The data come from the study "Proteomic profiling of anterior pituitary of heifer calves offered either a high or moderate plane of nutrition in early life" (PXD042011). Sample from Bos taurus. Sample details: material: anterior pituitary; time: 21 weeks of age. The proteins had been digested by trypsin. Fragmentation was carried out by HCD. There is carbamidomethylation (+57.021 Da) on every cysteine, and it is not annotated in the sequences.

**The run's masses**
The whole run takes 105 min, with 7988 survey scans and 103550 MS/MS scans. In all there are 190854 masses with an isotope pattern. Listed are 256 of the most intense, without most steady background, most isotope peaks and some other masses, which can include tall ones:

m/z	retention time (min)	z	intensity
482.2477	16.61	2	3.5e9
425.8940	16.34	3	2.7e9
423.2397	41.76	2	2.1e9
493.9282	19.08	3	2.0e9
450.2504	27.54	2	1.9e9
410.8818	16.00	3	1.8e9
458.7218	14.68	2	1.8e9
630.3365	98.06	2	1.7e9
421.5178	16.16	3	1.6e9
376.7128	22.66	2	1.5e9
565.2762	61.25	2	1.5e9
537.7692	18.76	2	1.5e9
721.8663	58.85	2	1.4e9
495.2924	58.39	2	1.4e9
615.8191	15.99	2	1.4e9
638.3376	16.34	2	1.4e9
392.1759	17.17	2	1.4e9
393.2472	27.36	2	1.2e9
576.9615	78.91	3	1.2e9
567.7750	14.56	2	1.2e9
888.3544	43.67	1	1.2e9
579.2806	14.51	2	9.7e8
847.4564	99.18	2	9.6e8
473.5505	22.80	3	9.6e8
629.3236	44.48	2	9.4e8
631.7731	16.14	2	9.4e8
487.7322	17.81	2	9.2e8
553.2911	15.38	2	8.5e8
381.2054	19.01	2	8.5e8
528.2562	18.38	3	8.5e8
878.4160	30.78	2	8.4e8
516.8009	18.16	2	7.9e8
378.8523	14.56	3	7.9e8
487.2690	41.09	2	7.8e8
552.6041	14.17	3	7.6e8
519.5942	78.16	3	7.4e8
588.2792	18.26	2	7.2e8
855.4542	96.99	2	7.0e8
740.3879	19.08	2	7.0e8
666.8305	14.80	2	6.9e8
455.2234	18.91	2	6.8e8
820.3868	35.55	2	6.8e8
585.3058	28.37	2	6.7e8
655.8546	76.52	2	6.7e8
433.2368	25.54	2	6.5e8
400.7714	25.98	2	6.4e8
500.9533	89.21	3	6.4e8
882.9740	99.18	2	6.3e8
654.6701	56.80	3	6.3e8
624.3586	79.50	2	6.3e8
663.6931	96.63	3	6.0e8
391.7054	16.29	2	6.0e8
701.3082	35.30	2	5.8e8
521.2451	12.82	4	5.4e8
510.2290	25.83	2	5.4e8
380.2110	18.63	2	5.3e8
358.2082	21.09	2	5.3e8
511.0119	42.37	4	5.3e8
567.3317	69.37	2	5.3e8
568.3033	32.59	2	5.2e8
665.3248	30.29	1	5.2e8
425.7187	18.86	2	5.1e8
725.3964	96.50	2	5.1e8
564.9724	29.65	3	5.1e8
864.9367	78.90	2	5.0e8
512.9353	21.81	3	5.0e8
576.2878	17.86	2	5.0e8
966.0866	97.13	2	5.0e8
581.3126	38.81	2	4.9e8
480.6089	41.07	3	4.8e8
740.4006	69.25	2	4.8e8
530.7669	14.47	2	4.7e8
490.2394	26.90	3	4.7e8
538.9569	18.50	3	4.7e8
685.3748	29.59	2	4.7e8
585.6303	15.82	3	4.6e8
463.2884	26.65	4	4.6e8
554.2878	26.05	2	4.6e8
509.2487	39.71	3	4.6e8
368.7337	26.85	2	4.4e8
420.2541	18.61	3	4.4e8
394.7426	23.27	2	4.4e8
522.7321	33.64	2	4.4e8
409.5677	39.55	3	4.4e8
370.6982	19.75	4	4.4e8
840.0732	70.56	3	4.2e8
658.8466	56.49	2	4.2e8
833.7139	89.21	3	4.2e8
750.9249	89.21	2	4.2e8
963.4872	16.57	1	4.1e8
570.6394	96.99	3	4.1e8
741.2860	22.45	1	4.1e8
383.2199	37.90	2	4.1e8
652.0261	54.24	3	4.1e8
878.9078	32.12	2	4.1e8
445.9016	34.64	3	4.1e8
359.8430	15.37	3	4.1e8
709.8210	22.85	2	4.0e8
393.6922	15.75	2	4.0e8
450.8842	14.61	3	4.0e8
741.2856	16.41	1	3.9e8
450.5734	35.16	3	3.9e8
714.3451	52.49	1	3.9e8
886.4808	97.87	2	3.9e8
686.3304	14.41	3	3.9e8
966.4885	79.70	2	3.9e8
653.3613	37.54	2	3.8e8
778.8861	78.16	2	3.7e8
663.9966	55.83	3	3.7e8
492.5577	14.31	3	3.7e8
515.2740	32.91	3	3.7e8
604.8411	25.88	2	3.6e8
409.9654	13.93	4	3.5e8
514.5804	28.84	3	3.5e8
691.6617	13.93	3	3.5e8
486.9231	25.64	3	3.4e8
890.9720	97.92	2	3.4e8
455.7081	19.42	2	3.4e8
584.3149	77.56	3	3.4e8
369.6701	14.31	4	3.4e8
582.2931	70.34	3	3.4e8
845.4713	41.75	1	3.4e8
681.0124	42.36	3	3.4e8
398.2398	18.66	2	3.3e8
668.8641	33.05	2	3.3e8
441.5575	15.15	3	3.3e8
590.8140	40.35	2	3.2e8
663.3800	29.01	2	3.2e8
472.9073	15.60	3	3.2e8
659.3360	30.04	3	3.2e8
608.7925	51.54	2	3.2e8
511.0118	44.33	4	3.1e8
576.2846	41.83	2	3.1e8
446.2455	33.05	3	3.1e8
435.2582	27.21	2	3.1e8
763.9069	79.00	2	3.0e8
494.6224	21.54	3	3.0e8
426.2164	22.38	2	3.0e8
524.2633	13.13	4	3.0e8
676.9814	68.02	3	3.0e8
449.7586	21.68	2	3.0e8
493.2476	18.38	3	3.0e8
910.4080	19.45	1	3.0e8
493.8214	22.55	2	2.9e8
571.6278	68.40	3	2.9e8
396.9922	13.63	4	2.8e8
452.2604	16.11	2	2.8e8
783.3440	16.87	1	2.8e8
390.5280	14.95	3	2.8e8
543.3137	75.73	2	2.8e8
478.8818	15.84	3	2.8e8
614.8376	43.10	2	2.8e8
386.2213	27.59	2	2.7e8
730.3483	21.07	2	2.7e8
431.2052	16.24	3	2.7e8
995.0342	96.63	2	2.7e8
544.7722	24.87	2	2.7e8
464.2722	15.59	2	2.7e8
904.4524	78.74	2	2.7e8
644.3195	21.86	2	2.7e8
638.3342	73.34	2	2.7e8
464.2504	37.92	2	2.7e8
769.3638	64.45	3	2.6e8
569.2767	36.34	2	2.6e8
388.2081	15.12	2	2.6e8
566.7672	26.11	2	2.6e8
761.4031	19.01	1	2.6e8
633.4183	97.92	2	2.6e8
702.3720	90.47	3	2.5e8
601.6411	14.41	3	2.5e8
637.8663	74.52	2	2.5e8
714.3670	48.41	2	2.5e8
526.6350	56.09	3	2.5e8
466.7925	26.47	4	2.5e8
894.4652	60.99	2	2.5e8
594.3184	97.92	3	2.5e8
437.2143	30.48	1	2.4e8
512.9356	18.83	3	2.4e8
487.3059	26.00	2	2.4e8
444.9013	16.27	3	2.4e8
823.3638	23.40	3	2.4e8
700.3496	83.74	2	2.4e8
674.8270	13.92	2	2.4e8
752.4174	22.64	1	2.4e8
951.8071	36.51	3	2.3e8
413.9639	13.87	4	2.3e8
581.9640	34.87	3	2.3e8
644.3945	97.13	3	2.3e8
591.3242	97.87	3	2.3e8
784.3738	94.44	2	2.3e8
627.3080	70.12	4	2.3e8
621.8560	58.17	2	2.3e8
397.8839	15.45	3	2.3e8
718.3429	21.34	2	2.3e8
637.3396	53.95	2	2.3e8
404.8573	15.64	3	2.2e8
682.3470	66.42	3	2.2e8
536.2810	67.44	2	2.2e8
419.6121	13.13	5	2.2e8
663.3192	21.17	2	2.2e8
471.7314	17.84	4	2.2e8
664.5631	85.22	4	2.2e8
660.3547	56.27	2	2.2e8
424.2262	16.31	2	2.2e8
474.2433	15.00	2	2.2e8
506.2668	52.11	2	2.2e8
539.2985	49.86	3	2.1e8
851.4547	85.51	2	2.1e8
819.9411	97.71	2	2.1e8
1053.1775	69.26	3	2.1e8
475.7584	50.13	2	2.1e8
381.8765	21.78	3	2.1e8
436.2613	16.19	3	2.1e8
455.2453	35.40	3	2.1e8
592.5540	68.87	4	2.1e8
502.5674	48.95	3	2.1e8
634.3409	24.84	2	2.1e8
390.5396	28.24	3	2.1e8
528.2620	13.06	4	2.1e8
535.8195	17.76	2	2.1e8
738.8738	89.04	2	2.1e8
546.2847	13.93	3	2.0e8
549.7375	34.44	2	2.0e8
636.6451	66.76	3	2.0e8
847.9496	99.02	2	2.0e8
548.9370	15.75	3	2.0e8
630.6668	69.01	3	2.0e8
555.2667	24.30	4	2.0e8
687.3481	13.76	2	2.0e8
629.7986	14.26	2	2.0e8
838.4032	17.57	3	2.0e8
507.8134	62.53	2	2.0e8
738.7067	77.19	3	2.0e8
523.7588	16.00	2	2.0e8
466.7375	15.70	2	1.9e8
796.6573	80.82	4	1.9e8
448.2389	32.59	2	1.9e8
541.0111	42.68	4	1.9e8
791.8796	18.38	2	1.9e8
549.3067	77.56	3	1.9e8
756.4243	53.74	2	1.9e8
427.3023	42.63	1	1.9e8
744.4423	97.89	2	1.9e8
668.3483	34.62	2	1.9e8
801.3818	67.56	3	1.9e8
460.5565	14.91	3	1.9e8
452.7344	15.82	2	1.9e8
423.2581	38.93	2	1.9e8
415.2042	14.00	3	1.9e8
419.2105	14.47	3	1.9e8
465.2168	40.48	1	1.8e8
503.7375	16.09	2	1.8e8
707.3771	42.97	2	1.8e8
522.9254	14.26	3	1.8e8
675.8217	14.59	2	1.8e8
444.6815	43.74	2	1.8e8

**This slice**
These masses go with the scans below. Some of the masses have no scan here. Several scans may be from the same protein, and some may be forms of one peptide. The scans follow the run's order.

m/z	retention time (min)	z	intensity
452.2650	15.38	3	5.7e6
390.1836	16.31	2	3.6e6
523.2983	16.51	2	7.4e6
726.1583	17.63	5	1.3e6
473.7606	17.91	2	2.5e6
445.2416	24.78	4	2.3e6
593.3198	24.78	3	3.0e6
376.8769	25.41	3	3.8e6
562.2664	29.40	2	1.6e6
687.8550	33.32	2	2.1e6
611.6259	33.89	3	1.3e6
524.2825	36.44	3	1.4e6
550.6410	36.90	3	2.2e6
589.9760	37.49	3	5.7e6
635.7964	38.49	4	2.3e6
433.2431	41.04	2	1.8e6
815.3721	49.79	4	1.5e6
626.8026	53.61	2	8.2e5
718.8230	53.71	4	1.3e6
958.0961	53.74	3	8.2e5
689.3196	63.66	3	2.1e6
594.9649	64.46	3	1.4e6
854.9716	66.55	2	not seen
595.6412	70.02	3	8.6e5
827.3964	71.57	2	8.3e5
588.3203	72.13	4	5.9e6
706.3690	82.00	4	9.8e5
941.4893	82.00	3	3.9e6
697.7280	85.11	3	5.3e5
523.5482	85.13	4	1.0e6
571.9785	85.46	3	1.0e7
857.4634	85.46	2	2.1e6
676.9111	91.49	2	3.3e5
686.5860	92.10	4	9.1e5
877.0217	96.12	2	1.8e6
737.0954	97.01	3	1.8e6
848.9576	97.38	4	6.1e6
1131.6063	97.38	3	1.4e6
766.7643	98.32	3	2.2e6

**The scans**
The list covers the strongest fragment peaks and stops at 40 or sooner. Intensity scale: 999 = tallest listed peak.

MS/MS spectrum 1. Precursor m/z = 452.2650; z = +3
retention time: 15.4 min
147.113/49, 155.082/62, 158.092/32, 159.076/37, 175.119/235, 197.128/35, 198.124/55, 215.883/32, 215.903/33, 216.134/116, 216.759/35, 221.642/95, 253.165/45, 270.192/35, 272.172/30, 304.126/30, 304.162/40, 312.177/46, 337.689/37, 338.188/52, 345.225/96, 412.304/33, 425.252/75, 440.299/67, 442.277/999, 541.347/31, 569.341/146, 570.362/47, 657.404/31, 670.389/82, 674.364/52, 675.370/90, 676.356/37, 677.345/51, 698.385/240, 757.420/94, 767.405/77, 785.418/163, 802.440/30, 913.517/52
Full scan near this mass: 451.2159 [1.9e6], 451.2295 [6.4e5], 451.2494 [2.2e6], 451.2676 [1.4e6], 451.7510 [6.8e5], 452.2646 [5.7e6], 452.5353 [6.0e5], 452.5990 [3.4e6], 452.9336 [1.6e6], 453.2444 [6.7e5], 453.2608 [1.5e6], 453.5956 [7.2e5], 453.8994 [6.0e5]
Putative peptide: LRAVEESKPGLR [99%]
From: Ribonuclease inhibitor (RNH1, A0AAA9SSX1)
Peak labels: {"y(4)": 442.28, "b(6)": 698.39, "y(1)": 175.12, "b(7)": 785.42, "b(5)": 569.34, "internal SK": 216.13, "y(3)": 345.23, "y(4)++": 221.64, "a(7)": 757.42, "a(6)": 670.39, "b(7)-H2O": 767.41, "y(4)-NH3": 425.25, "b(4)": 440.30, "internal PG": 155.08, "internal SK-H2O": 198.12, "b(8)": 913.52, "b(2)-NH3": 253.17, "b(2)": 270.19, "a(4)": 412.30, "y(1)-NH3": 158.09, "a(5)": 541.35, "y(6)": 657.40}

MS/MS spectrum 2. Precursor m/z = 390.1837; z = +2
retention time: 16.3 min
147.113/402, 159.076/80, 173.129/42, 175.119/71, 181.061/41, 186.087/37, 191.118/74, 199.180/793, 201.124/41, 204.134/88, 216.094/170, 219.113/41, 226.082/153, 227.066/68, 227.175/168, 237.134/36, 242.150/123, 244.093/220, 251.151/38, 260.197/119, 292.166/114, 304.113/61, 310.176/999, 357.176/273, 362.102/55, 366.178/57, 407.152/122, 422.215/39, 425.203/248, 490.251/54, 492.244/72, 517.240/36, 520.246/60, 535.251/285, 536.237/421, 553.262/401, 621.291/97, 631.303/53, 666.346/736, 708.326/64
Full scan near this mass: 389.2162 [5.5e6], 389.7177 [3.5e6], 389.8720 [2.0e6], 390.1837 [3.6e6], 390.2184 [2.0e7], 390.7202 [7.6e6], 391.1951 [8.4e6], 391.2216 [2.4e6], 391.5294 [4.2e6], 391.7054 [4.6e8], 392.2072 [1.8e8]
Putative peptide: ASMDDLK [90%]
From: Laminin subunit alpha-4 (LAMA4, A0A3Q1N9E9)
Peak labels: {"y(1)": 147.11, "y(2)": 260.20, "y(5)": 621.29, "b(2)": 159.08, "y(6)": 708.33, "y(4)": 490.25}

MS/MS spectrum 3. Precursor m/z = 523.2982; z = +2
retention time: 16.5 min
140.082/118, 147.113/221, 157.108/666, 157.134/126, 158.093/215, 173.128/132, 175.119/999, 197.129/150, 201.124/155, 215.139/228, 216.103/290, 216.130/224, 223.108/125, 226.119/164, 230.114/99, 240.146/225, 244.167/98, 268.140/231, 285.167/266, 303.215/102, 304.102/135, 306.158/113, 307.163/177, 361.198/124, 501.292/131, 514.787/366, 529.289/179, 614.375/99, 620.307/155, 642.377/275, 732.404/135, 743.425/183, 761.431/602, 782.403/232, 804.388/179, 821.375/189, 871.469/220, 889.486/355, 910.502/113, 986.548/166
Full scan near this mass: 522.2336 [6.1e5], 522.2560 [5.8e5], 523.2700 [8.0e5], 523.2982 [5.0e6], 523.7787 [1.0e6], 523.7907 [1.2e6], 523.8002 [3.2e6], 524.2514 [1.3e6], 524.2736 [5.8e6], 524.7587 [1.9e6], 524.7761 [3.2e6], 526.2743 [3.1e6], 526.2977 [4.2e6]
Putative peptide: RQPFLTQR [99%]
From: Laminin subunit alpha-4 (LAMA4, A0A3Q1N9E9)
Peak labels: {"y(1)": 175.12, "y(1)-H2O": 157.11, "y(6)": 761.43, "precursor-NH3++": 514.79, "y(7)": 889.49, "b(5)": 642.38, "b(2)": 285.17, "b(2)-NH3": 268.14, "internal LT": 215.14, "b(7)": 871.47, "y(1)-NH3": 158.09, "b(6)": 743.43, "b(4)": 529.29, "internal QP": 226.12, "internal LT-H2O": 197.13, "a(4)": 501.29, "internal TQ": 230.11, "a(5)": 614.38}

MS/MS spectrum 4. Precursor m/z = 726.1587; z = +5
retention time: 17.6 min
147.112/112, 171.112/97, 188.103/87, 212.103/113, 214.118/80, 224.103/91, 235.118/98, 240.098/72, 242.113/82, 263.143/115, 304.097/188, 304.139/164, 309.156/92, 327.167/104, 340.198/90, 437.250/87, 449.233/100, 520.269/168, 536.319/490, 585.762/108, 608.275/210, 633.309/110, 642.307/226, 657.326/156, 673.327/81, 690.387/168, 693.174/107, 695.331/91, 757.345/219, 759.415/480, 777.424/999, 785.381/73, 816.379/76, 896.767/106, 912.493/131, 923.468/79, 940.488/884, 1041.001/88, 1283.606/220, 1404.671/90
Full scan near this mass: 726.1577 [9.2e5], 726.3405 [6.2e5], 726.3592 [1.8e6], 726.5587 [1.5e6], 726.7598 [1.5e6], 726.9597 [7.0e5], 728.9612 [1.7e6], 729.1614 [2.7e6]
Putative peptide: KPNPVPGSYPTQSGHPHLTPNHPAAQMQHASSQK [90%]
From: Rhomboid domain-containing protein 2 (RHBDD2, G3N1D6)
Peak labels: {"b(8)": 777.42, "b(9)": 940.49, "b(5)": 536.32, "b(8)-H2O": 759.42, "y(12)++": 642.31, "y(12)": 1283.61, "internal PTQSGH": 608.28, "b(7)": 690.39, "y(5)": 520.27, "y(6)": 657.33, "a(9)": 912.49, "internal PN": 212.10, "y(1)": 147.11, "y(12)-H2O++": 633.31, "internal PTQ": 327.17, "y(4)": 449.23, "internal HP": 235.12, "internal PNP": 309.16, "internal PGS-H2O": 224.10, "b(3)": 340.20, "b(4)": 437.25, "internal PGS": 242.11, "y(17)++": 923.47, "y(15)++": 816.38, "y(7)": 785.38}

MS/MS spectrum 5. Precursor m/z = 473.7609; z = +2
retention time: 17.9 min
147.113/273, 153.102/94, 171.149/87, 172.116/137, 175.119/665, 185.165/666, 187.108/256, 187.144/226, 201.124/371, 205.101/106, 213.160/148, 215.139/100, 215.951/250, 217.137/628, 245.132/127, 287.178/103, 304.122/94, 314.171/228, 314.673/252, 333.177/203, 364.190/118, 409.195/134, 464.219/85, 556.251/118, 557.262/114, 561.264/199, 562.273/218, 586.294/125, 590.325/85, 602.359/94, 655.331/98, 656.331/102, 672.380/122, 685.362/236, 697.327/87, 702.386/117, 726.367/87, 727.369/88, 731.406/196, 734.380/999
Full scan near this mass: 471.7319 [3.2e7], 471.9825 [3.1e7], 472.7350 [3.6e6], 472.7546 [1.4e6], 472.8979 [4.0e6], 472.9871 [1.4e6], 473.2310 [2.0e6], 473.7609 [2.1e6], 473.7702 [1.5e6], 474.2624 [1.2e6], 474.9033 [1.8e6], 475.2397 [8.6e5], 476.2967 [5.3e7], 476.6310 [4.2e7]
Putative peptide: MLEEIRR [90%]
From: Laminin subunit alpha-4 (LAMA4, A0A3Q1N9E9)
Peak labels: {"y(1)": 175.12, "a(2)": 217.14, "y(5)-NH3": 685.36, "b(2)": 245.13, "y(5)": 702.39, "y(4)++": 287.18}

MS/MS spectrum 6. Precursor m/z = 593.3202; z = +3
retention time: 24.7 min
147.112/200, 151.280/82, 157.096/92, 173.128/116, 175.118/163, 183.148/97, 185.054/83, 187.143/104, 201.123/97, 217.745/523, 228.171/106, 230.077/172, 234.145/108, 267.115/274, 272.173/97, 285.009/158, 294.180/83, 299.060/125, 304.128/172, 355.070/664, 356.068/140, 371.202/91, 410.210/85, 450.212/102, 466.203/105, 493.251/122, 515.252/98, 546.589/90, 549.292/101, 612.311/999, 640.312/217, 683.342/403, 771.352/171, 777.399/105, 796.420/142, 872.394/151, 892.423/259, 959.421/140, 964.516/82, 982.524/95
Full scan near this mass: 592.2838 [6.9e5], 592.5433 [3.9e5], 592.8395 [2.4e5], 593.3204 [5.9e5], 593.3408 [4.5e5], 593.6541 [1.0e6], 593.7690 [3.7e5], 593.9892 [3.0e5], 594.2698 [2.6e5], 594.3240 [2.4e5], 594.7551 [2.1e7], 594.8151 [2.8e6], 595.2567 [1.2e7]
Putative peptide: VKLDSPPGTSLAPSGHSK [90%]
From: Pyrroline-5-carboxylate reductase 1, mitochondrial (PYCR1, Q58DT4)
Peak labels: {"y(6)": 612.31, "y(7)": 683.34, "y(1)": 147.11, "y(8)": 796.42, "y(2)": 234.15, "b(2)": 228.17, "internal PSGHS": 466.20, "b(8)-NH3": 777.40, "y(5)": 515.25, "b(10)": 982.52, "y(3)": 371.20, "y(4)-H2O": 410.21, "b(10)-H2O": 964.52}

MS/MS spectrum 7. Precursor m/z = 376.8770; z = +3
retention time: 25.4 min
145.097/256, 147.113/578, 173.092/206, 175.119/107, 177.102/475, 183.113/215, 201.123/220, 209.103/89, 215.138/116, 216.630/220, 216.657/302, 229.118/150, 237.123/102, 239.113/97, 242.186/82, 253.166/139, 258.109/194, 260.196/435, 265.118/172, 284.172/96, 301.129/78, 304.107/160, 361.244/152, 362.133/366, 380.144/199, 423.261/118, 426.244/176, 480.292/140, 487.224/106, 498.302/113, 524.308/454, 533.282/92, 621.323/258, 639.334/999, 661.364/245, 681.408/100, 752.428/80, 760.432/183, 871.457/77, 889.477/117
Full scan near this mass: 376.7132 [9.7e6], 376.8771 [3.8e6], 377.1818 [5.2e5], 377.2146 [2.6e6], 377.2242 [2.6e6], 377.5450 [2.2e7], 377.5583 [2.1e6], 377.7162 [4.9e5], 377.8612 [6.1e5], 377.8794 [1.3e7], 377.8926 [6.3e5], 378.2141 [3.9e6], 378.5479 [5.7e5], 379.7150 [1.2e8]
Putative peptide: GFTAAGVVAAHK [90%]
From: Pyrroline-5-carboxylate reductase 1, mitochondrial (PYCR1, Q58DT4)
Peak labels: {"y(1)": 147.11, "a(2)": 177.10, "y(4)": 426.24, "b(6)-H2O": 487.22, "y(7)": 681.41, "y(2)": 284.17, "y(8)": 752.43}

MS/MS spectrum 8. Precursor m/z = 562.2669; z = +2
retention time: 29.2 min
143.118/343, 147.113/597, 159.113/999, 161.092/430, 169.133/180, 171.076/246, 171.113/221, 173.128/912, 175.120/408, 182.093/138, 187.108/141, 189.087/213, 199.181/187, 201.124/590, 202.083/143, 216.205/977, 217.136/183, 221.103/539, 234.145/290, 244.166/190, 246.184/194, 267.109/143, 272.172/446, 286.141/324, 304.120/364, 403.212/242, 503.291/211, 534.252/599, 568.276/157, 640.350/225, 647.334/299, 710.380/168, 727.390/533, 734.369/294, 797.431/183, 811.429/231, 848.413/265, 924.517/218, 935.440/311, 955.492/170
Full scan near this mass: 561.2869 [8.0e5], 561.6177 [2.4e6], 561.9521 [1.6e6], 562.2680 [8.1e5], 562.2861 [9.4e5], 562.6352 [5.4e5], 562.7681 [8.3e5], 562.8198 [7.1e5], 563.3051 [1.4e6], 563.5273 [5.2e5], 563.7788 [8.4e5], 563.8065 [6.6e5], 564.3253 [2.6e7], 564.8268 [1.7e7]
Putative peptide: TSSNSLMMPR [99%]
From: Laminin subunit alpha-4 (LAMA4, A0A3Q1N9E9)
Peak labels: {"y(4)": 534.25, "y(2)": 272.17, "a(2)": 161.09, "y(1)": 175.12, "y(8)": 935.44, "y(5)": 647.33, "y(6)": 734.37, "y(7)": 848.41, "b(2)-H2O": 171.08, "y(3)": 403.21, "b(2)": 189.09}

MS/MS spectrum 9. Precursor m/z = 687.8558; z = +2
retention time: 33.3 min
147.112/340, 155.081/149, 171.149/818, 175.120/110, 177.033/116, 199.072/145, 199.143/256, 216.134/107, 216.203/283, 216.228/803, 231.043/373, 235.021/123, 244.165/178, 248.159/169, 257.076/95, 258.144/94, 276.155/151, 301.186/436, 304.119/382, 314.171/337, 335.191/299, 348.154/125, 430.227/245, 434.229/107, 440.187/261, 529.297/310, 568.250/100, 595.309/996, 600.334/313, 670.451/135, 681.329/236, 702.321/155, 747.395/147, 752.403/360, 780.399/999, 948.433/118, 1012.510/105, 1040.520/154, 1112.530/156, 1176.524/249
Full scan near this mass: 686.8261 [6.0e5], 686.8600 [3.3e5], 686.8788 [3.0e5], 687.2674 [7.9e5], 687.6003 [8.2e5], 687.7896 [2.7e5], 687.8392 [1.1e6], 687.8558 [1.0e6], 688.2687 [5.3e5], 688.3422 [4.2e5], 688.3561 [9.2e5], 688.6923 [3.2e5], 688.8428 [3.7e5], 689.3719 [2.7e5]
Putative peptide: [-17.0265]-QRGDQLVPYSTK [99%]
From: TMEM43 protein (TMEM43, A6QQR5)
Peak labels: {"b(7)": 780.40, "y(5)": 595.31, "a(7)": 752.40, "y(1)": 147.11, "y(3)": 335.19, "b(4)": 440.19, "b(8)-H2O++": 430.23, "b(6)": 681.33, "y(2)": 248.16, "b(9)": 1040.52, "internal PYS": 348.15, "b(5)": 568.25}

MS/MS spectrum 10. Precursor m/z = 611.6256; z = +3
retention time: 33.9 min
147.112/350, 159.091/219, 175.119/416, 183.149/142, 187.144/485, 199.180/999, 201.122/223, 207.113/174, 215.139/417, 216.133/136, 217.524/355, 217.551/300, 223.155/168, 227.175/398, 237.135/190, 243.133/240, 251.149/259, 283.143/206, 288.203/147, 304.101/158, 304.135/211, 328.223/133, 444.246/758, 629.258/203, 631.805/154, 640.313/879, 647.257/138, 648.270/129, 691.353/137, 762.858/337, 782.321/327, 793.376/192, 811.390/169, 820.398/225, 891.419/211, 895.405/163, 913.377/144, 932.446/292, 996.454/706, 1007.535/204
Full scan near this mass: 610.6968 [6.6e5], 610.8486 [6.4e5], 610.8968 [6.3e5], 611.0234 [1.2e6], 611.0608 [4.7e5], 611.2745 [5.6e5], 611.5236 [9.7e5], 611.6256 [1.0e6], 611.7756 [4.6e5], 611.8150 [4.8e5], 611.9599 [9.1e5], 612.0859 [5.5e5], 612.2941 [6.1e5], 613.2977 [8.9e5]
Putative peptide: HLEVSSASMAEDLCRK [90%]
From: GRIP1 associated protein 1 (GRIPAP1, E1BPP9)
Peak labels: {"y(1)": 147.11, "b(2)": 251.15, "y(6)": 820.40, "b(8)-H2O": 793.38, "b(8)": 811.39, "a(2)": 223.16, "y(5)": 691.35}

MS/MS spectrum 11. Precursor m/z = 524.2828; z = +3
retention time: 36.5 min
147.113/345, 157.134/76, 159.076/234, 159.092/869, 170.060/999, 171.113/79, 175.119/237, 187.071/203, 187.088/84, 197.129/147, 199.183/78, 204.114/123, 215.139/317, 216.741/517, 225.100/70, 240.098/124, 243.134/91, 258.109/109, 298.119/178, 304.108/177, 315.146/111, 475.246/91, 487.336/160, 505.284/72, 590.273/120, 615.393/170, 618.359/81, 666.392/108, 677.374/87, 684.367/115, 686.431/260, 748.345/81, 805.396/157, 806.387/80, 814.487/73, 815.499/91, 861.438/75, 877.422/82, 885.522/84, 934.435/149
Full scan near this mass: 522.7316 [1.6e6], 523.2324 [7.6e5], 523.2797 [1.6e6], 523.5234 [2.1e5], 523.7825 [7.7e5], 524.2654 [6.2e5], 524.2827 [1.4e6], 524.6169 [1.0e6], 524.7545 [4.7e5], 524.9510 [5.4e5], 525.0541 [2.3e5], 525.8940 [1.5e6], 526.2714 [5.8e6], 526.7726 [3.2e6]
Putative peptide: WQEELAQAQALRK [99%]
From: F-box/WD repeat-containing protein 8 (FBXW8, E1BGE6)
Peak labels: {"Imm-W": 159.09, "y(1)": 147.11, "y(6)": 686.43, "b(2)-NH3": 298.12, "y(5)": 615.39, "y(4)": 487.34, "y(12)-NH3++": 684.37, "b(2)": 315.15, "y(8)": 885.52, "y(7)": 814.49}

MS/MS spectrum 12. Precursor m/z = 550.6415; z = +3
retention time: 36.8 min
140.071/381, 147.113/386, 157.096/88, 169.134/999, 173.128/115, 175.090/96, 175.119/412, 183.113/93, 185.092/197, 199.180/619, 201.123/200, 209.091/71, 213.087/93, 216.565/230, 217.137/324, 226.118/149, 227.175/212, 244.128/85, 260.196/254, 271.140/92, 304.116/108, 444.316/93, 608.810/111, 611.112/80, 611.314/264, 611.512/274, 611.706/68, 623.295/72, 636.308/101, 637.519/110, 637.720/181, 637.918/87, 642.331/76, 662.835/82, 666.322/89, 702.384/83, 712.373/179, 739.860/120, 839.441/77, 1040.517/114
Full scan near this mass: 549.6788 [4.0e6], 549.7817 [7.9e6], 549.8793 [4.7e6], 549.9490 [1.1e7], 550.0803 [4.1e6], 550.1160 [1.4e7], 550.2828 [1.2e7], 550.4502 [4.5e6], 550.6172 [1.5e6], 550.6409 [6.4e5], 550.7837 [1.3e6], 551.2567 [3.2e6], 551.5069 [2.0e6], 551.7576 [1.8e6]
Putative peptide: LIVGNISNHQLTQGR [90%]
From: Calpain-6 (CAPN6, E1BJ18)
Peak labels: {"a(2)": 199.18, "y(1)": 175.12, "b(2)": 227.18, "y(13)++": 712.37, "y(9)": 1040.52, "internal VGN": 271.14, "y(6)": 702.38, "y(12)++": 662.84, "y(7)": 839.44}

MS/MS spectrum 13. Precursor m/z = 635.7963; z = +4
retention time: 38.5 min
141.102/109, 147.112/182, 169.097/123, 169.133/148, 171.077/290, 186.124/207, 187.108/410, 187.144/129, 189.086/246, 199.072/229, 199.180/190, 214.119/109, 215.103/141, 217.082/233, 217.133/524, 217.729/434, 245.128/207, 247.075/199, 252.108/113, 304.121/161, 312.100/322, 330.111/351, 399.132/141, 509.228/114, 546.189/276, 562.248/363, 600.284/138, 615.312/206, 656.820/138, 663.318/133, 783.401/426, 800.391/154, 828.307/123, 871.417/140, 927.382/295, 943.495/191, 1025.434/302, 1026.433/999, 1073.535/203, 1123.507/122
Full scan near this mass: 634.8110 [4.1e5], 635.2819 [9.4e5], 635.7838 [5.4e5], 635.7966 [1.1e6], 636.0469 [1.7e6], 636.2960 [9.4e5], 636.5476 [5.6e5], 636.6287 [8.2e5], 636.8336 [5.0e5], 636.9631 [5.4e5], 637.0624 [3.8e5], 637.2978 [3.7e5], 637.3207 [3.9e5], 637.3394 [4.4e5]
Putative peptide: ESMDTINHATQLAEQAHNMRDK [90%]
From: Laminin subunit alpha-4 (LAMA4, A0A3Q1N9E9)
Peak labels: {"b(3)-H2O": 330.11, "b(5)-H2O": 546.19, "a(2)": 189.09, "b(2)": 217.08, "b(2)-H2O": 199.07, "y(1)": 147.11, "y(6)": 800.39, "y(7)": 871.42, "y(10)++": 600.28, "y(11)++": 656.82, "y(5)": 663.32}
Probably mixed in: FHPDTDDVPVPAPAGDQK/3 at m/z 635.97, with y(6) 615.31, y(8) 783.40, b(7) 828.31, b(8) 927.38, b(10) 1123.51

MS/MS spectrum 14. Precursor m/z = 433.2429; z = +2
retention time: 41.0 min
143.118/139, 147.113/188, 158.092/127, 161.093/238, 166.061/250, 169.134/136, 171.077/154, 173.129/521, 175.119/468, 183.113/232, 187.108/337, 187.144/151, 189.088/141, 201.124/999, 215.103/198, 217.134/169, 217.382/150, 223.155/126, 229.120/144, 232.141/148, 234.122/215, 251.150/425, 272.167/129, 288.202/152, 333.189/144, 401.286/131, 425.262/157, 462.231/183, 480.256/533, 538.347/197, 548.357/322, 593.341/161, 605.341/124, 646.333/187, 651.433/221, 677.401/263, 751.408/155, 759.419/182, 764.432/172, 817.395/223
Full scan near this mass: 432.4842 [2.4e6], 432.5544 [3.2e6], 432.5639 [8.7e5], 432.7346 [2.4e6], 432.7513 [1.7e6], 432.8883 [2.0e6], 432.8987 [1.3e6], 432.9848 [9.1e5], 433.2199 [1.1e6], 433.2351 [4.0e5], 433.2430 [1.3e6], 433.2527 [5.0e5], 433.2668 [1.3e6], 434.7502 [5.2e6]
Putative peptide: TSEFLLR [99%]
From: Calpain-6 (CAPN6, E1BJ18)
Peak labels: {"y(1)": 175.12, "y(4)": 548.36, "y(5)": 677.40, "a(2)": 161.09, "y(6)": 764.43, "b(2)-H2O": 171.08, "y(2)": 288.20, "b(2)": 189.09, "y(3)": 401.29, "y(1)-NH3": 158.09}
Probably mixed in: LGTIFGTR/2 at m/z 432.75, with y(3) 333.19, y(4) 480.26, y(5) 593.34, y(7) 751.41

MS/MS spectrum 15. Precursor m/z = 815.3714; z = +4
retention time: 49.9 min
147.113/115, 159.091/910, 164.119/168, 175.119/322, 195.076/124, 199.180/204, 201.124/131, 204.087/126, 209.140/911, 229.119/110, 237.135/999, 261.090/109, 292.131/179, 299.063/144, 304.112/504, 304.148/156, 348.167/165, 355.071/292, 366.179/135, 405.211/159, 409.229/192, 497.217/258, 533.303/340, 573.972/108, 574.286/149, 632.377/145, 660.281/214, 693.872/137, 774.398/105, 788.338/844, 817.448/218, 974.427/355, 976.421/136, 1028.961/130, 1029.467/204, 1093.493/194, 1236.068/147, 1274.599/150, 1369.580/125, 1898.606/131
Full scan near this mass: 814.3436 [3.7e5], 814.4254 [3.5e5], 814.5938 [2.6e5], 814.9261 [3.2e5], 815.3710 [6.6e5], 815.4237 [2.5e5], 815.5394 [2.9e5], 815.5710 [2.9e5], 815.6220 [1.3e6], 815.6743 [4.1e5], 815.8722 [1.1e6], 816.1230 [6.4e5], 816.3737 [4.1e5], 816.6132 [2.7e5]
Putative peptide: HVEMYQWVETEESREYTEDGQVKTER [99%]
From: TMEM43 protein (TMEM43, A6QQR5)
Peak labels: {"b(2)": 237.14, "a(2)": 209.14, "Imm-W": 159.09, "b(6)": 788.34, "b(7)": 974.43, "y(4)": 533.30, "y(1)": 175.12, "b(4)": 497.22, "y(7)": 817.45, "b(5)": 660.28, "y(18)++": 1093.49, "y(7)++": 409.23, "internal YQ": 292.13, "b(3)-H2O": 348.17, "y(3)": 405.21, "y(20)++": 1236.07, "y(5)": 632.38, "b(3)": 366.18, "internal VE-CO": 201.12, "internal VE": 229.12, "internal EM": 261.09}

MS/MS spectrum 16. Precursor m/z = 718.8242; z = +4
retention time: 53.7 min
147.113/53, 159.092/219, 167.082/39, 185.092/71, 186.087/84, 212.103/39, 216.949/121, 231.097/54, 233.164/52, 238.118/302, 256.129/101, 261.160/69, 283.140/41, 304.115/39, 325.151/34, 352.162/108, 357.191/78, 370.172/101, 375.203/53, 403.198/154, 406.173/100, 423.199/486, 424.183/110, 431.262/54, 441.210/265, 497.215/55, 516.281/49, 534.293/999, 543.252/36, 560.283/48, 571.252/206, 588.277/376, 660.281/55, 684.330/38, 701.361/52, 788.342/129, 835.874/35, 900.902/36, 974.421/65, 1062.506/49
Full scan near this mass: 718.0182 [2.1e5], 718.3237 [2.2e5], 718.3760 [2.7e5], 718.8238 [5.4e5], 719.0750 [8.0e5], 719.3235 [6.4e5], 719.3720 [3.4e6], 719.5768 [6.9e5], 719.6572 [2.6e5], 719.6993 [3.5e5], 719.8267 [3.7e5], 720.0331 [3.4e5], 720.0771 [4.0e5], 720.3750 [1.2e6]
Relative to scan 15, the neutral mass is about 386.19 Da lighter. Shared peaks include that scan's b(4), b(5), b(6) and b(7). Moved by the same mass: scan 15's y(4) to 147.11 (y(1) here), y(7) to 431.26 (y(4) here).
Putative peptide: HVEMYQWVETEESREYTEDGQVK [90%]
From: TMEM43 protein (TMEM43, A6QQR5)
Peak labels: {"Imm-W": 159.09, "b(6)": 788.34, "b(7)": 974.42, "b(5)": 660.28, "b(4)": 497.22, "y(4)": 431.26, "y(1)": 147.11, "y(14)++": 835.87}

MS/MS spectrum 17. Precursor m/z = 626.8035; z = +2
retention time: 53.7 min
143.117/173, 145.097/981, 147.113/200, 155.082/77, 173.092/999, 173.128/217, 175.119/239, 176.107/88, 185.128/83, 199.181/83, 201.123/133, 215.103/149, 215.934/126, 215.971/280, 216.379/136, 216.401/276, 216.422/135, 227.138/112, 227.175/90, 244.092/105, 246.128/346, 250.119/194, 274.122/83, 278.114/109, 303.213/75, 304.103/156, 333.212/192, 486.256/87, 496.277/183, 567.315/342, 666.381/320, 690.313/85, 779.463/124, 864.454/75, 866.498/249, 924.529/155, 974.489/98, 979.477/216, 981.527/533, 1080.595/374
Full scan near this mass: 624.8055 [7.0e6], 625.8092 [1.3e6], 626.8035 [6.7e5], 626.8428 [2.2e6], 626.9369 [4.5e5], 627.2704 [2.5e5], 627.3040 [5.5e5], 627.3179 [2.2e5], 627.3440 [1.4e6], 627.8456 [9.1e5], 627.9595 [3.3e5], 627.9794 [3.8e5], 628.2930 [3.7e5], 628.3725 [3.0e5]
Putative peptide: CLDGYIGDAIR [90%]
From: Laminin subunit alpha-4 (LAMA4, A0A3Q1N9E9)
Peak labels: {"a(2)": 246.13, "y(1)": 175.12, "y(9)": 979.48, "b(2)": 274.12, "y(8)": 864.45}
Probably mixed in: TAVDSLVAYSVK/2 at m/z 626.84, with y(1) 147.11, b(2) 173.09, y(3) 333.21, y(4) 496.28, y(5) 567.32, y(6) 666.38, y(7) 779.46, y(8) 866.50, y(9) 981.53, y(10) 1080.60

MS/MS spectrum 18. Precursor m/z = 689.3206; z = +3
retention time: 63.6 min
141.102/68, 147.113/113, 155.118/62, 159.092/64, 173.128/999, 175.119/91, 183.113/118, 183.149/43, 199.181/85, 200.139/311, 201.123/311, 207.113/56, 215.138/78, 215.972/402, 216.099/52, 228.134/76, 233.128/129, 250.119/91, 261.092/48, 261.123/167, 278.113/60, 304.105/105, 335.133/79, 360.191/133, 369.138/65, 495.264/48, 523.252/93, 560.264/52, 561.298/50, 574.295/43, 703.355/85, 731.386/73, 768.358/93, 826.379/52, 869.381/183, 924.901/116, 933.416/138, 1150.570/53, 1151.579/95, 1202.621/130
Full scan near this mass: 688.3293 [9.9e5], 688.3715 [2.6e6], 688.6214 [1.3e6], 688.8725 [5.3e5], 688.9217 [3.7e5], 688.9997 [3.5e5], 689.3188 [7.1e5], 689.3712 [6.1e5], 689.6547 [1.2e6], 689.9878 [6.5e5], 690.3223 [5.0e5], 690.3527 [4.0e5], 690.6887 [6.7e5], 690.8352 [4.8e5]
Putative peptide: SLQSDMEELAERESQASR [60%]
From: Laminin subunit alpha-4 (LAMA4, A0A3Q1N9E9), if the peptide is right
Peak labels: {"a(2)": 173.13, "b(2)": 201.12, "y(15)++": 869.38, "y(16)++": 933.42, "b(2)-H2O": 183.11, "y(16)-NH3++": 924.90, "y(13)++": 768.36, "y(1)": 175.12, "internal QS": 216.10, "internal ME": 261.09}

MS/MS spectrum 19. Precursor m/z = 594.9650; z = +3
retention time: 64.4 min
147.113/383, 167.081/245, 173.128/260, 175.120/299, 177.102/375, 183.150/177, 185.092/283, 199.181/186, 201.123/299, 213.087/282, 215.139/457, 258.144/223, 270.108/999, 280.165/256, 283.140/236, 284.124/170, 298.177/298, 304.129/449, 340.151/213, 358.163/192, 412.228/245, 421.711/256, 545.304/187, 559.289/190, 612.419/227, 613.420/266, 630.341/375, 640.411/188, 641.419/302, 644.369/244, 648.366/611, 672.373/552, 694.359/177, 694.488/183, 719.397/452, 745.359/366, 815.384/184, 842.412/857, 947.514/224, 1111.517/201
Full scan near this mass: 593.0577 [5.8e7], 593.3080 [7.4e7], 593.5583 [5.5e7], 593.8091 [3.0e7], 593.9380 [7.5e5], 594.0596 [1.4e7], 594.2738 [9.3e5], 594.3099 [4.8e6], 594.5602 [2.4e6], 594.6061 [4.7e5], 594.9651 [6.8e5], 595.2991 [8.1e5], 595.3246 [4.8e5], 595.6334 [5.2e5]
Putative peptide: LPSLFNPGDPDAFHQK [99%]
From: Conserved oligomeric Golgi complex subunit 2 (COG2, F1MQ89)
Peak labels: {"internal PGD": 270.11, "y(7)": 842.41, "b(6)": 672.37, "y(1)": 147.11, "y(5)": 630.34, "y(6)": 745.36, "b(3)": 298.18, "b(3)-H2O": 280.17, "y(7)++": 421.71, "y(3)": 412.23, "y(2)-NH3": 258.14, "y(10)": 1111.52, "y(4)": 559.29, "a(2)": 183.15, "internal PDA": 284.12}

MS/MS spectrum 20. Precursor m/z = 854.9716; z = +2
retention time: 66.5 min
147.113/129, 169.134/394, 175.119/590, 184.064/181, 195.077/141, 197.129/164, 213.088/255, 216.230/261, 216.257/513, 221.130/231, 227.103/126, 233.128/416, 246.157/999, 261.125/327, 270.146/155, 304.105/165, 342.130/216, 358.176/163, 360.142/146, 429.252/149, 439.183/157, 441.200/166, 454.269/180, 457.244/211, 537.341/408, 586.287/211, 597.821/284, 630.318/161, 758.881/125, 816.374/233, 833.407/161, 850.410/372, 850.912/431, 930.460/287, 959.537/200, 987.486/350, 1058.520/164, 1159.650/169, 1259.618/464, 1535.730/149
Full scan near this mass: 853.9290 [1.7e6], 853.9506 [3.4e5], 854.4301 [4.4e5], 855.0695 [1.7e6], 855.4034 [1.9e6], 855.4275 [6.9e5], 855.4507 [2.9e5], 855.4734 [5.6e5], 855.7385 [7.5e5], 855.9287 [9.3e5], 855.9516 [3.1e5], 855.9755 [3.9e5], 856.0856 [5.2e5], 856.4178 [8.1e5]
Putative peptide: TFTSLSLYMKPPPVK [90%]
From: Laminin subunit alpha-4 (LAMA4, A0A3Q1N9E9)
Peak labels: {"y(5)": 537.34, "a(2)": 221.13, "y(8)": 959.54, "y(10)": 1159.65, "y(1)": 147.11}

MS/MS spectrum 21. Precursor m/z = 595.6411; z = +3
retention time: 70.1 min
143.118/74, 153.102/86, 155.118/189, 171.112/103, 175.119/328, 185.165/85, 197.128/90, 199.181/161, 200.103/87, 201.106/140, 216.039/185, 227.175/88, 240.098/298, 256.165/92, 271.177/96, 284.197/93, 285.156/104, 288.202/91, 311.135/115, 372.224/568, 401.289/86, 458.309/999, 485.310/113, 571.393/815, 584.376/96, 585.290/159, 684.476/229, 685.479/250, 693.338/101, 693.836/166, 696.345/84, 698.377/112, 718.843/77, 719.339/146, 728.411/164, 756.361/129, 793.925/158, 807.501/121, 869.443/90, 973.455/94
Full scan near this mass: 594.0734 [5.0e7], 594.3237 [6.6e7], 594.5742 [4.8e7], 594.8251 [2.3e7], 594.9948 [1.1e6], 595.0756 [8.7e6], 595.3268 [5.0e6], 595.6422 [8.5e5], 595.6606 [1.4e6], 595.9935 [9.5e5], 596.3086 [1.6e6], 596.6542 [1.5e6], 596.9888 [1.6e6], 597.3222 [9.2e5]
Putative peptide: no peptide assigned

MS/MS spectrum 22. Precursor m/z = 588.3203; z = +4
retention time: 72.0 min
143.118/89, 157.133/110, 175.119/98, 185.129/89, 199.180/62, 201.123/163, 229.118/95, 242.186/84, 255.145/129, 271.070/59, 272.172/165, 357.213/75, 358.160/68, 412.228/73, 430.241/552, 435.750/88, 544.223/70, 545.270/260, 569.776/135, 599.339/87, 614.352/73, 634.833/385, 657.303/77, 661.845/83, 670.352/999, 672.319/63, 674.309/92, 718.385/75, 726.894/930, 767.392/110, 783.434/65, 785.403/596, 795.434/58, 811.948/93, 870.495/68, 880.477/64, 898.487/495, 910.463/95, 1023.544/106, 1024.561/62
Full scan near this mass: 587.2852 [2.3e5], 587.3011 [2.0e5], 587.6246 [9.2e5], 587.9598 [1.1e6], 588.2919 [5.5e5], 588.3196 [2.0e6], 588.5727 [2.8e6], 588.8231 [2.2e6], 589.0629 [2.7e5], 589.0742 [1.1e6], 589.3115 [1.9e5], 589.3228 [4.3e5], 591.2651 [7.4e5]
Putative peptide: no confident match

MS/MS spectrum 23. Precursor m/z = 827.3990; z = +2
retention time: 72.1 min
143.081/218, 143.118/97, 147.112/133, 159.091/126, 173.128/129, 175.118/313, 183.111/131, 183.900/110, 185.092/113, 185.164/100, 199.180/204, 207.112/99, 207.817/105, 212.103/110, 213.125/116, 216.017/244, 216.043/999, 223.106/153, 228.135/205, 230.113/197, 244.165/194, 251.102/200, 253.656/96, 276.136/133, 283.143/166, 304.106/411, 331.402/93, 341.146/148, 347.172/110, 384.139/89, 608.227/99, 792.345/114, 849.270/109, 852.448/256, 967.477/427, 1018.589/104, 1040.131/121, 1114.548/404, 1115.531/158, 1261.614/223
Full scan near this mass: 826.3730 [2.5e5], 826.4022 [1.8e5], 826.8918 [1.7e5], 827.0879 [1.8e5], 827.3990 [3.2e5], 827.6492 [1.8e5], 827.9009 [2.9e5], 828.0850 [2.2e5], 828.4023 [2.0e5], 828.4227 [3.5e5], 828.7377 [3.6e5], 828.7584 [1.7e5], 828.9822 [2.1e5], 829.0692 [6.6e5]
Putative peptide: AASYFFDGSSYAIVR [99%]
From: Laminin subunit alpha-4 (LAMA4, A0A3Q1N9E9)
Peak labels: {"y(9)": 967.48, "y(10)": 1114.55, "y(1)": 175.12, "y(8)": 852.45, "y(11)": 1261.61, "b(2)": 143.08, "b(3)": 230.11, "b(3)-H2O": 212.10}

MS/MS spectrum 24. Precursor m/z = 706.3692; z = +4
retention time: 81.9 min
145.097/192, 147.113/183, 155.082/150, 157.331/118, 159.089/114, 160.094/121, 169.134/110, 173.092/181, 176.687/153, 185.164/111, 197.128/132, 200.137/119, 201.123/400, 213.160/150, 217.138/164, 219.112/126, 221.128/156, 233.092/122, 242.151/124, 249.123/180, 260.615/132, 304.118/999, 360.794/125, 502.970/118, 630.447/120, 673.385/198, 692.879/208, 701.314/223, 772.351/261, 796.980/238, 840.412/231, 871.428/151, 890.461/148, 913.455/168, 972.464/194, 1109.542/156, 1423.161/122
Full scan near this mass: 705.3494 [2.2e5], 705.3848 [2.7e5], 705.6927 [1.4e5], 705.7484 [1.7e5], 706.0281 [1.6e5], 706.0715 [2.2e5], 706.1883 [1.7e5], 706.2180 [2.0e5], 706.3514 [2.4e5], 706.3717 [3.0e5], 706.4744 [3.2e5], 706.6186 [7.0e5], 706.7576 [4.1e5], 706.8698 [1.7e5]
Putative peptide: TATSLAEGLSLVVSPSSIHTVAPENEGR [90%]
From: TMEM43 protein (TMEM43, A6QQR5)
Peak labels: {"y(7)": 772.35, "y(16)++": 840.41, "y(6)": 701.31, "y(9)": 972.46, "a(2)": 145.10, "b(2)": 173.09, "b(10)-H2O": 913.46, "y(8)": 871.43, "b(2)-H2O": 155.08}

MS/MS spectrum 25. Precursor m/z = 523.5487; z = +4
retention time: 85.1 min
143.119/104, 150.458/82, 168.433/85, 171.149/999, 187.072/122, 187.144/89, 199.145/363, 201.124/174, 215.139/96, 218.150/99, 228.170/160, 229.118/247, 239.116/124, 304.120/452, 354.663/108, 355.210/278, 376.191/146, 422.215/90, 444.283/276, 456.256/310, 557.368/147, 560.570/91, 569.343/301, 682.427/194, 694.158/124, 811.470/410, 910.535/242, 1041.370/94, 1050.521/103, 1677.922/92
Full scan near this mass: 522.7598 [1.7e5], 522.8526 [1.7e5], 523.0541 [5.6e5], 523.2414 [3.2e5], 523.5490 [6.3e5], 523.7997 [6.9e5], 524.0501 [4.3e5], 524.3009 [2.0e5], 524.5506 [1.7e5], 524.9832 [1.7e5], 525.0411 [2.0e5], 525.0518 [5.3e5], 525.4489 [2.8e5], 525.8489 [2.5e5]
Putative peptide: VVVKAPDEETLVELLTHAK [90%]
From: Peptidyl-tRNA hydrolase 2, mitochondrial (PTRH2, Q3ZBL5)
Peak labels: {"a(2)": 171.15, "y(7)": 811.47, "b(2)": 199.15, "y(4)": 456.26, "y(5)": 569.34, "y(3)": 355.21, "internal VE": 229.12, "y(8)": 910.54, "y(6)": 682.43, "y(2)-NH3": 201.12, "internal VK": 228.17, "internal TH": 239.12, "y(2)": 218.15, "internal TL": 215.14, "internal TL-CO": 187.14}

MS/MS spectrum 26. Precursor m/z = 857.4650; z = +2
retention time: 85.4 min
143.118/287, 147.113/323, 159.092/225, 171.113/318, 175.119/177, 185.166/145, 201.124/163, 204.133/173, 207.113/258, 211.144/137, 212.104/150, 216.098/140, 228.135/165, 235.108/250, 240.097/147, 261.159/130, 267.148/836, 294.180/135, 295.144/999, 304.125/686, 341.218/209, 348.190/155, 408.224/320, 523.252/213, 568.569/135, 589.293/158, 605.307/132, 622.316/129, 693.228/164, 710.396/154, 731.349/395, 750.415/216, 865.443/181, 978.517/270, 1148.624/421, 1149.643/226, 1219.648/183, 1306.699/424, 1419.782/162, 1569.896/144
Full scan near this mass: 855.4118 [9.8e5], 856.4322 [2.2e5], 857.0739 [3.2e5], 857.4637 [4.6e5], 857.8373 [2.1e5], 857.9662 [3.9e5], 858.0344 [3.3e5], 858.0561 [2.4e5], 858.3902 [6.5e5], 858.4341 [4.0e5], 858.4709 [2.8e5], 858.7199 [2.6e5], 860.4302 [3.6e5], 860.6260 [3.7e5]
Putative peptide: FFLSAGLIDKVDNFK [99%]
From: TMEM43 protein (TMEM43, A6QQR5)
Peak labels: {"b(2)": 295.14, "a(2)": 267.15, "b(12)": 1306.70, "y(10)": 1148.62, "y(1)": 147.11, "b(3)": 408.22, "internal GL": 171.11, "internal GL-CO": 143.12, "y(8)": 978.52, "y(6)": 750.42, "y(4)": 523.25, "y(11)": 1219.65, "y(7)": 865.44, "internal LS": 201.12, "y(13)": 1419.78, "internal FLS": 348.19, "y(13)++": 710.40, "internal SAG": 216.10, "y(2)": 294.18, "b(6)-H2O": 605.31, "internal FL": 261.16, "y(5)": 622.32}

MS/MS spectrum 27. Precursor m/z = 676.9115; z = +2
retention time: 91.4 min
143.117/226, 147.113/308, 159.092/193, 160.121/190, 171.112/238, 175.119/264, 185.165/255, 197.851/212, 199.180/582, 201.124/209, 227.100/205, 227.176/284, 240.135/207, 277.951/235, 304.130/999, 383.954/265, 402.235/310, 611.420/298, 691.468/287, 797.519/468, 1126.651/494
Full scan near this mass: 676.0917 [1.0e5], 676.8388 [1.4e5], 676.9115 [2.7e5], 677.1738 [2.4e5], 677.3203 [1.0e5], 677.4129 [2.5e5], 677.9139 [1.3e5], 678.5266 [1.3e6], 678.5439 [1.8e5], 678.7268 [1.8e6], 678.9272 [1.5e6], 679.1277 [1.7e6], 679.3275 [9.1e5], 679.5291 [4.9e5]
Putative peptide: ILDDVSVPLLLR [90%]
From: Ubiquitin specific peptidase 35 (USP35, A0AAA9SJC0)
Peak labels: {"a(2)": 199.18, "y(10)": 1126.65, "y(7)": 797.52, "y(5)": 611.42, "b(2)": 227.18, "y(1)": 175.12}

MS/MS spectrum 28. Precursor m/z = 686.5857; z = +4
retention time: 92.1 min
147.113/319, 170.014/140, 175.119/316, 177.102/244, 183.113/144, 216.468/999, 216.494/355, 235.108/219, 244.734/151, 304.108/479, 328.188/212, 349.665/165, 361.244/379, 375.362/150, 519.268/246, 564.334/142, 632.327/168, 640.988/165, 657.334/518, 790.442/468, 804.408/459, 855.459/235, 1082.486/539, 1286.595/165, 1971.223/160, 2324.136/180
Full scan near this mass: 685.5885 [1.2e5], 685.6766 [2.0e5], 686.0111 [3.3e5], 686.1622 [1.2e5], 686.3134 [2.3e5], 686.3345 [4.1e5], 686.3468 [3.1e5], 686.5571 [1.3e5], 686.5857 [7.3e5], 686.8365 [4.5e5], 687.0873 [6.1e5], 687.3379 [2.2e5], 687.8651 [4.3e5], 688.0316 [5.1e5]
Putative peptide: SGYLHVFYDFGFSNGPVHLEDTLK isolated at M+1 [90%]
From: Laminin subunit alpha-4 (LAMA4, A0A3Q1N9E9)
Peak labels: {"b(9)": 1082.49, "b(6)": 657.33, "b(7)": 804.41, "y(3)": 361.24, "y(1)": 147.11, "y(7)": 855.46, "b(11)": 1286.60}

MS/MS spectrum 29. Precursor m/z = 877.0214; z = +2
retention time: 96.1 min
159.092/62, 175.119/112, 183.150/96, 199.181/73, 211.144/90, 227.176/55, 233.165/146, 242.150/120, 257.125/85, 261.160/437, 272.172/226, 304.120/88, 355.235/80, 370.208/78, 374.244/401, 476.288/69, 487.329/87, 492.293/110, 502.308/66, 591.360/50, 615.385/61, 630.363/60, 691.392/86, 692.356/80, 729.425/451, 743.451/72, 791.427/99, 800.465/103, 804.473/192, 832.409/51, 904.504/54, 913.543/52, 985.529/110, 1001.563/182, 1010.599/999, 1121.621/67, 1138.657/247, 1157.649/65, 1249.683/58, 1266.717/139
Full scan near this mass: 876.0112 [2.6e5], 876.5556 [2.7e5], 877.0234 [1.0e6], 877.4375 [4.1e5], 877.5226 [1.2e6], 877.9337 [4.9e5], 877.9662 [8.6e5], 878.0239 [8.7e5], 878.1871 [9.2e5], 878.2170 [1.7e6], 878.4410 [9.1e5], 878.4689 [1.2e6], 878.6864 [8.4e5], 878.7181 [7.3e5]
Putative peptide: LFLLQQPLAPSGLSLR [99%]
From: Rhomboid domain-containing protein 2 (RHBDD2, G3N1D6)
Peak labels: {"y(10)": 1010.60, "y(7)": 729.43, "b(2)": 261.16, "b(3)": 374.24, "y(11)": 1138.66, "a(2)": 233.17, "y(12)": 1266.72, "internal LQ": 242.15, "y(1)": 175.12, "y(8)": 800.47, "internal PL-CO": 183.15, "internal PL": 211.14, "b(4)": 487.33, "internal QQ": 257.13, "internal LQQ": 370.21, "b(6)": 743.45, "b(5)": 615.39, "y(12)-NH3": 1249.68, "y(9)": 913.54}
Probably mixed in: LIQHAQIPPEDSEIITNMAHLGVPIVTDSTLR/4 at m/z 877.97, with b(2) 227.18, b(3) 355.24, b(4) 492.29, b(6) 691.39, y(6) 692.36, y(7) 791.43, b(7) 804.47, y(8) 904.50, y(9) 1001.56, y(11) 1157.65

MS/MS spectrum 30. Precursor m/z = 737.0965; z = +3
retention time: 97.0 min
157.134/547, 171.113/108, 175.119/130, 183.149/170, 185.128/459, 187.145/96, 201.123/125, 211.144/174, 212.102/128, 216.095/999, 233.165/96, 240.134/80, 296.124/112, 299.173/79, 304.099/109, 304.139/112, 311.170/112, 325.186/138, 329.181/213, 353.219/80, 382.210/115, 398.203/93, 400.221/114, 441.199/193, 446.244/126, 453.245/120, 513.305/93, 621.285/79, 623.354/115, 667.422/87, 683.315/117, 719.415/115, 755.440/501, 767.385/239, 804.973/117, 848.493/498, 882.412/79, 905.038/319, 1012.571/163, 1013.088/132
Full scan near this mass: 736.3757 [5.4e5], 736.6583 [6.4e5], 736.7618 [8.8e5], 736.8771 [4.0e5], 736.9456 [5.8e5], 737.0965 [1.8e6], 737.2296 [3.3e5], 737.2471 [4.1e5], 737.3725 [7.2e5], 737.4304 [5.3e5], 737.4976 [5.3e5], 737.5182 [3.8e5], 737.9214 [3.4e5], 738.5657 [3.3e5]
Putative peptide: ALSQLSVPLGQLREEVLSLR isolated at M+1 [90%]
From: Conserved oligomeric Golgi complex subunit 2 (COG2, F1MQ89)
Peak labels: {"a(2)": 157.13, "y(13)++": 755.44, "y(15)++": 848.49, "b(2)": 185.13, "y(16)++": 905.04, "internal LSQ": 329.18, "internal PL": 211.14, "internal PL-CO": 183.15, "y(18)++": 1012.57, "y(1)": 175.12, "internal LS": 201.12, "y(14)++": 804.97, "b(4)-H2O": 382.21, "b(4)": 400.22, "internal LSQ-H2O": 311.17, "internal LG": 171.11, "b(5)": 513.31, "internal LGQ": 299.17}

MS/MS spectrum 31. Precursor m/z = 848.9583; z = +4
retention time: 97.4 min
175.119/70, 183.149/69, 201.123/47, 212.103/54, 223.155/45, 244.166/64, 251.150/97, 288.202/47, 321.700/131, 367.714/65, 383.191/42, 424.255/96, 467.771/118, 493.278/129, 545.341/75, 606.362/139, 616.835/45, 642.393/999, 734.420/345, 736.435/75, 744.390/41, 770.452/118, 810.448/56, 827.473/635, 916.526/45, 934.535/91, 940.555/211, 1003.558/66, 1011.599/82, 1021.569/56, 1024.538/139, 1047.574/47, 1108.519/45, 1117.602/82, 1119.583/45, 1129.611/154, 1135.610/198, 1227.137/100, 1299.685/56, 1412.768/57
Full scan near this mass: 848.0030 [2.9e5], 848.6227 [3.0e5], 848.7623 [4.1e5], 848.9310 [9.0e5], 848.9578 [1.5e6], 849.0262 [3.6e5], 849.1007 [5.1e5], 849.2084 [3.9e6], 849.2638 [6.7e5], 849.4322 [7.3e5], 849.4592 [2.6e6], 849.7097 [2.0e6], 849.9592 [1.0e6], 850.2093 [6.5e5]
Putative peptide: HLLELQLSSNPLGDAGVHVLCQALGQPGTVLR [99%]
From: Ribonuclease inhibitor (RNH1, A0AAA9SSX1)
Peak labels: {"y(6)": 642.39, "y(8)": 827.47, "b(6)": 734.42, "y(9)": 940.56, "b(10)": 1135.61, "y(22)++": 1129.61, "b(5)": 606.36, "y(20)++": 1024.54, "y(6)++": 321.70, "b(4)": 493.28, "y(7)": 770.45, "b(8)++": 467.77, "b(23)++": 1227.14, "b(2)": 251.15, "b(7)++": 424.26, "b(8)": 934.54, "b(10)-H2O": 1117.60, "y(10)": 1011.60, "y(5)": 545.34, "y(1)": 175.12, "b(9)-H2O": 1003.56, "b(6)++": 367.71, "y(13)": 1412.77, "b(9)": 1021.57, "y(8)-NH3": 810.45, "y(12)": 1299.69, "internal NP": 212.10, "y(2)": 288.20, "internal LS": 201.12, "b(20)++": 1047.57, "b(11)++": 616.84, "b(8)-H2O": 916.53, "a(2)": 223.16, "internal PLGD": 383.19}

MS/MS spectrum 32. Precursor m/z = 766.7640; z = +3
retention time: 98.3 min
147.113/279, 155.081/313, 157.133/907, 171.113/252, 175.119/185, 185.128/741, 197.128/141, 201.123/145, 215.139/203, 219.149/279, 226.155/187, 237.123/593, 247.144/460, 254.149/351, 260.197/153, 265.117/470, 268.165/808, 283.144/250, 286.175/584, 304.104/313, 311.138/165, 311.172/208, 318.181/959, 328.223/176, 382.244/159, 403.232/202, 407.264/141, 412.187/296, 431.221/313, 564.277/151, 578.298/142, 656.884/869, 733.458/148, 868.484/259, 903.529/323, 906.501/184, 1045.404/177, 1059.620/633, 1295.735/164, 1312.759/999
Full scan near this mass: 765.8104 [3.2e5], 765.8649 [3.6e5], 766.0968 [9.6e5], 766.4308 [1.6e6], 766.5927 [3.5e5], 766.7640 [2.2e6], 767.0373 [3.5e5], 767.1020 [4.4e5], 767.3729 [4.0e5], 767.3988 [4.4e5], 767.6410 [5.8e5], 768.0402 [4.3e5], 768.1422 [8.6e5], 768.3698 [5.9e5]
Putative peptide: unknown

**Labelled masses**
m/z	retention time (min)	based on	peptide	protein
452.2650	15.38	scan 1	LRAVEESKPGLR	RNH1
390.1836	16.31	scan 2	ASMDDLK	LAMA4
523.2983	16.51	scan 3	RQPFLTQR	LAMA4
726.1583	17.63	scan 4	KPNPVPGSYPTQSGHPHLTPNHPAAQMQHASSQK	RHBDD2
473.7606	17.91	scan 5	MLEEIRR	LAMA4
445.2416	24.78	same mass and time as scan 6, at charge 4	VKLDSPPGTSLAPSGHSK	PYCR1
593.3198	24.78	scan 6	VKLDSPPGTSLAPSGHSK	PYCR1
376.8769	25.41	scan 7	GFTAAGVVAAHK	PYCR1
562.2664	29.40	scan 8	TSSNSLMMPR	LAMA4
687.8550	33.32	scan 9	[-17.0265]-QRGDQLVPYSTK	TMEM43
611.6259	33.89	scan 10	HLEVSSASMAEDLCRK	GRIPAP1
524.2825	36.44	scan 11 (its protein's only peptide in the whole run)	WQEELAQAQALRK	FBXW8 (rests on one peptide)
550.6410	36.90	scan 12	LIVGNISNHQLTQGR	CAPN6
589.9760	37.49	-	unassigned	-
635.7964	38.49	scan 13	ESMDTINHATQLAEQAHNMRDK	LAMA4
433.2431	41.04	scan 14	TSEFLLR	CAPN6
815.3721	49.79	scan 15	HVEMYQWVETEESREYTEDGQVKTER	TMEM43
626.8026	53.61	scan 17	CLDGYIGDAIR	LAMA4
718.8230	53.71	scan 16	HVEMYQWVETEESREYTEDGQVK	TMEM43
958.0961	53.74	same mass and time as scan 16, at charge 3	HVEMYQWVETEESREYTEDGQVK	TMEM43
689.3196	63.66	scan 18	SLQSDMEELAERESQASR (uncertain)	LAMA4, if the peptide is right
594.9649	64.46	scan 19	LPSLFNPGDPDAFHQK	COG2
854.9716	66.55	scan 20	TFTSLSLYMKPPPVK	LAMA4
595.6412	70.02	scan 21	unassigned	-
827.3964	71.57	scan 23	AASYFFDGSSYAIVR	LAMA4
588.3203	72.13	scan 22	unassigned	-
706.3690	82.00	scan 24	TATSLAEGLSLVVSPSSIHTVAPENEGR	TMEM43
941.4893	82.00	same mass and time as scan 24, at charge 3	TATSLAEGLSLVVSPSSIHTVAPENEGR	TMEM43
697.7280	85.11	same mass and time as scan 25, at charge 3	VVVKAPDEETLVELLTHAK	PTRH2
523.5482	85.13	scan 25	VVVKAPDEETLVELLTHAK	PTRH2
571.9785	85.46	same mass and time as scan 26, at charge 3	FFLSAGLIDKVDNFK	TMEM43
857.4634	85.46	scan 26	FFLSAGLIDKVDNFK	TMEM43
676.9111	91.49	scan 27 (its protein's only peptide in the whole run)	ILDDVSVPLLLR	USP35 (rests on one peptide)
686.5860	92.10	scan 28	SGYLHVFYDFGFSNGPVHLEDTLK isolated at M+1	LAMA4
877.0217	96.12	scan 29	LFLLQQPLAPSGLSLR	RHBDD2
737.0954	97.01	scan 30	ALSQLSVPLGQLREEVLSLR isolated at M+1	COG2
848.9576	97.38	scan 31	HLLELQLSSNPLGDAGVHVLCQALGQPGTVLR	RNH1
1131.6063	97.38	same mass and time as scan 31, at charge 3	HLLELQLSSNPLGDAGVHVLCQALGQPGTVLR	RNH1
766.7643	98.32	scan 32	unassigned	-

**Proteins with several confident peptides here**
- Scans 1 and 31: 2 peptides of Ribonuclease inhibitor (RNH1, A0AAA9SSX1). These scans cover residues 411-442 and 516-527 of its 530 residues.
- Scans 2, 3, 5, 8, 13, 17, 20, 23 and 28: 9 peptides of Laminin subunit alpha-4 (LAMA4, A0A3Q1N9E9). These scans cover residues 113-123, 373-394, 426-440, 536-545, 850-871, 1048-1062 and 1105-1128 of its 1824 residues. Scan 18 may belong here too.
- Scans 4 and 29: 2 peptides of Rhomboid domain-containing protein 2 (RHBDD2, G3N1D6). These scans cover residues 36-51 and 246-279 of its 364 residues.
- Scans 6 and 7: 2 peptides of Pyrroline-5-carboxylate reductase 1, mitochondrial (PYCR1, Q58DT4). These scans cover residues 18-29 and 290-307 of its 320 residues.
- Scans 9, 15, 16, 24 and 26: 5 peptides of TMEM43 protein (TMEM43, A6QQR5). These scans cover residues 60-87, 118-143, 190-204 and 267-278 of its 400 residues.
- Scans 12 and 14: 2 peptides of Calpain-6 (CAPN6, E1BJ18). These scans cover residues 63-77 and 479-485 of its 641 residues.
- Scans 19 and 30: 2 peptides of Conserved oligomeric Golgi complex subunit 2 (COG2, F1MQ89). These scans cover residues 84-103 and 328-343 of its 739 residues.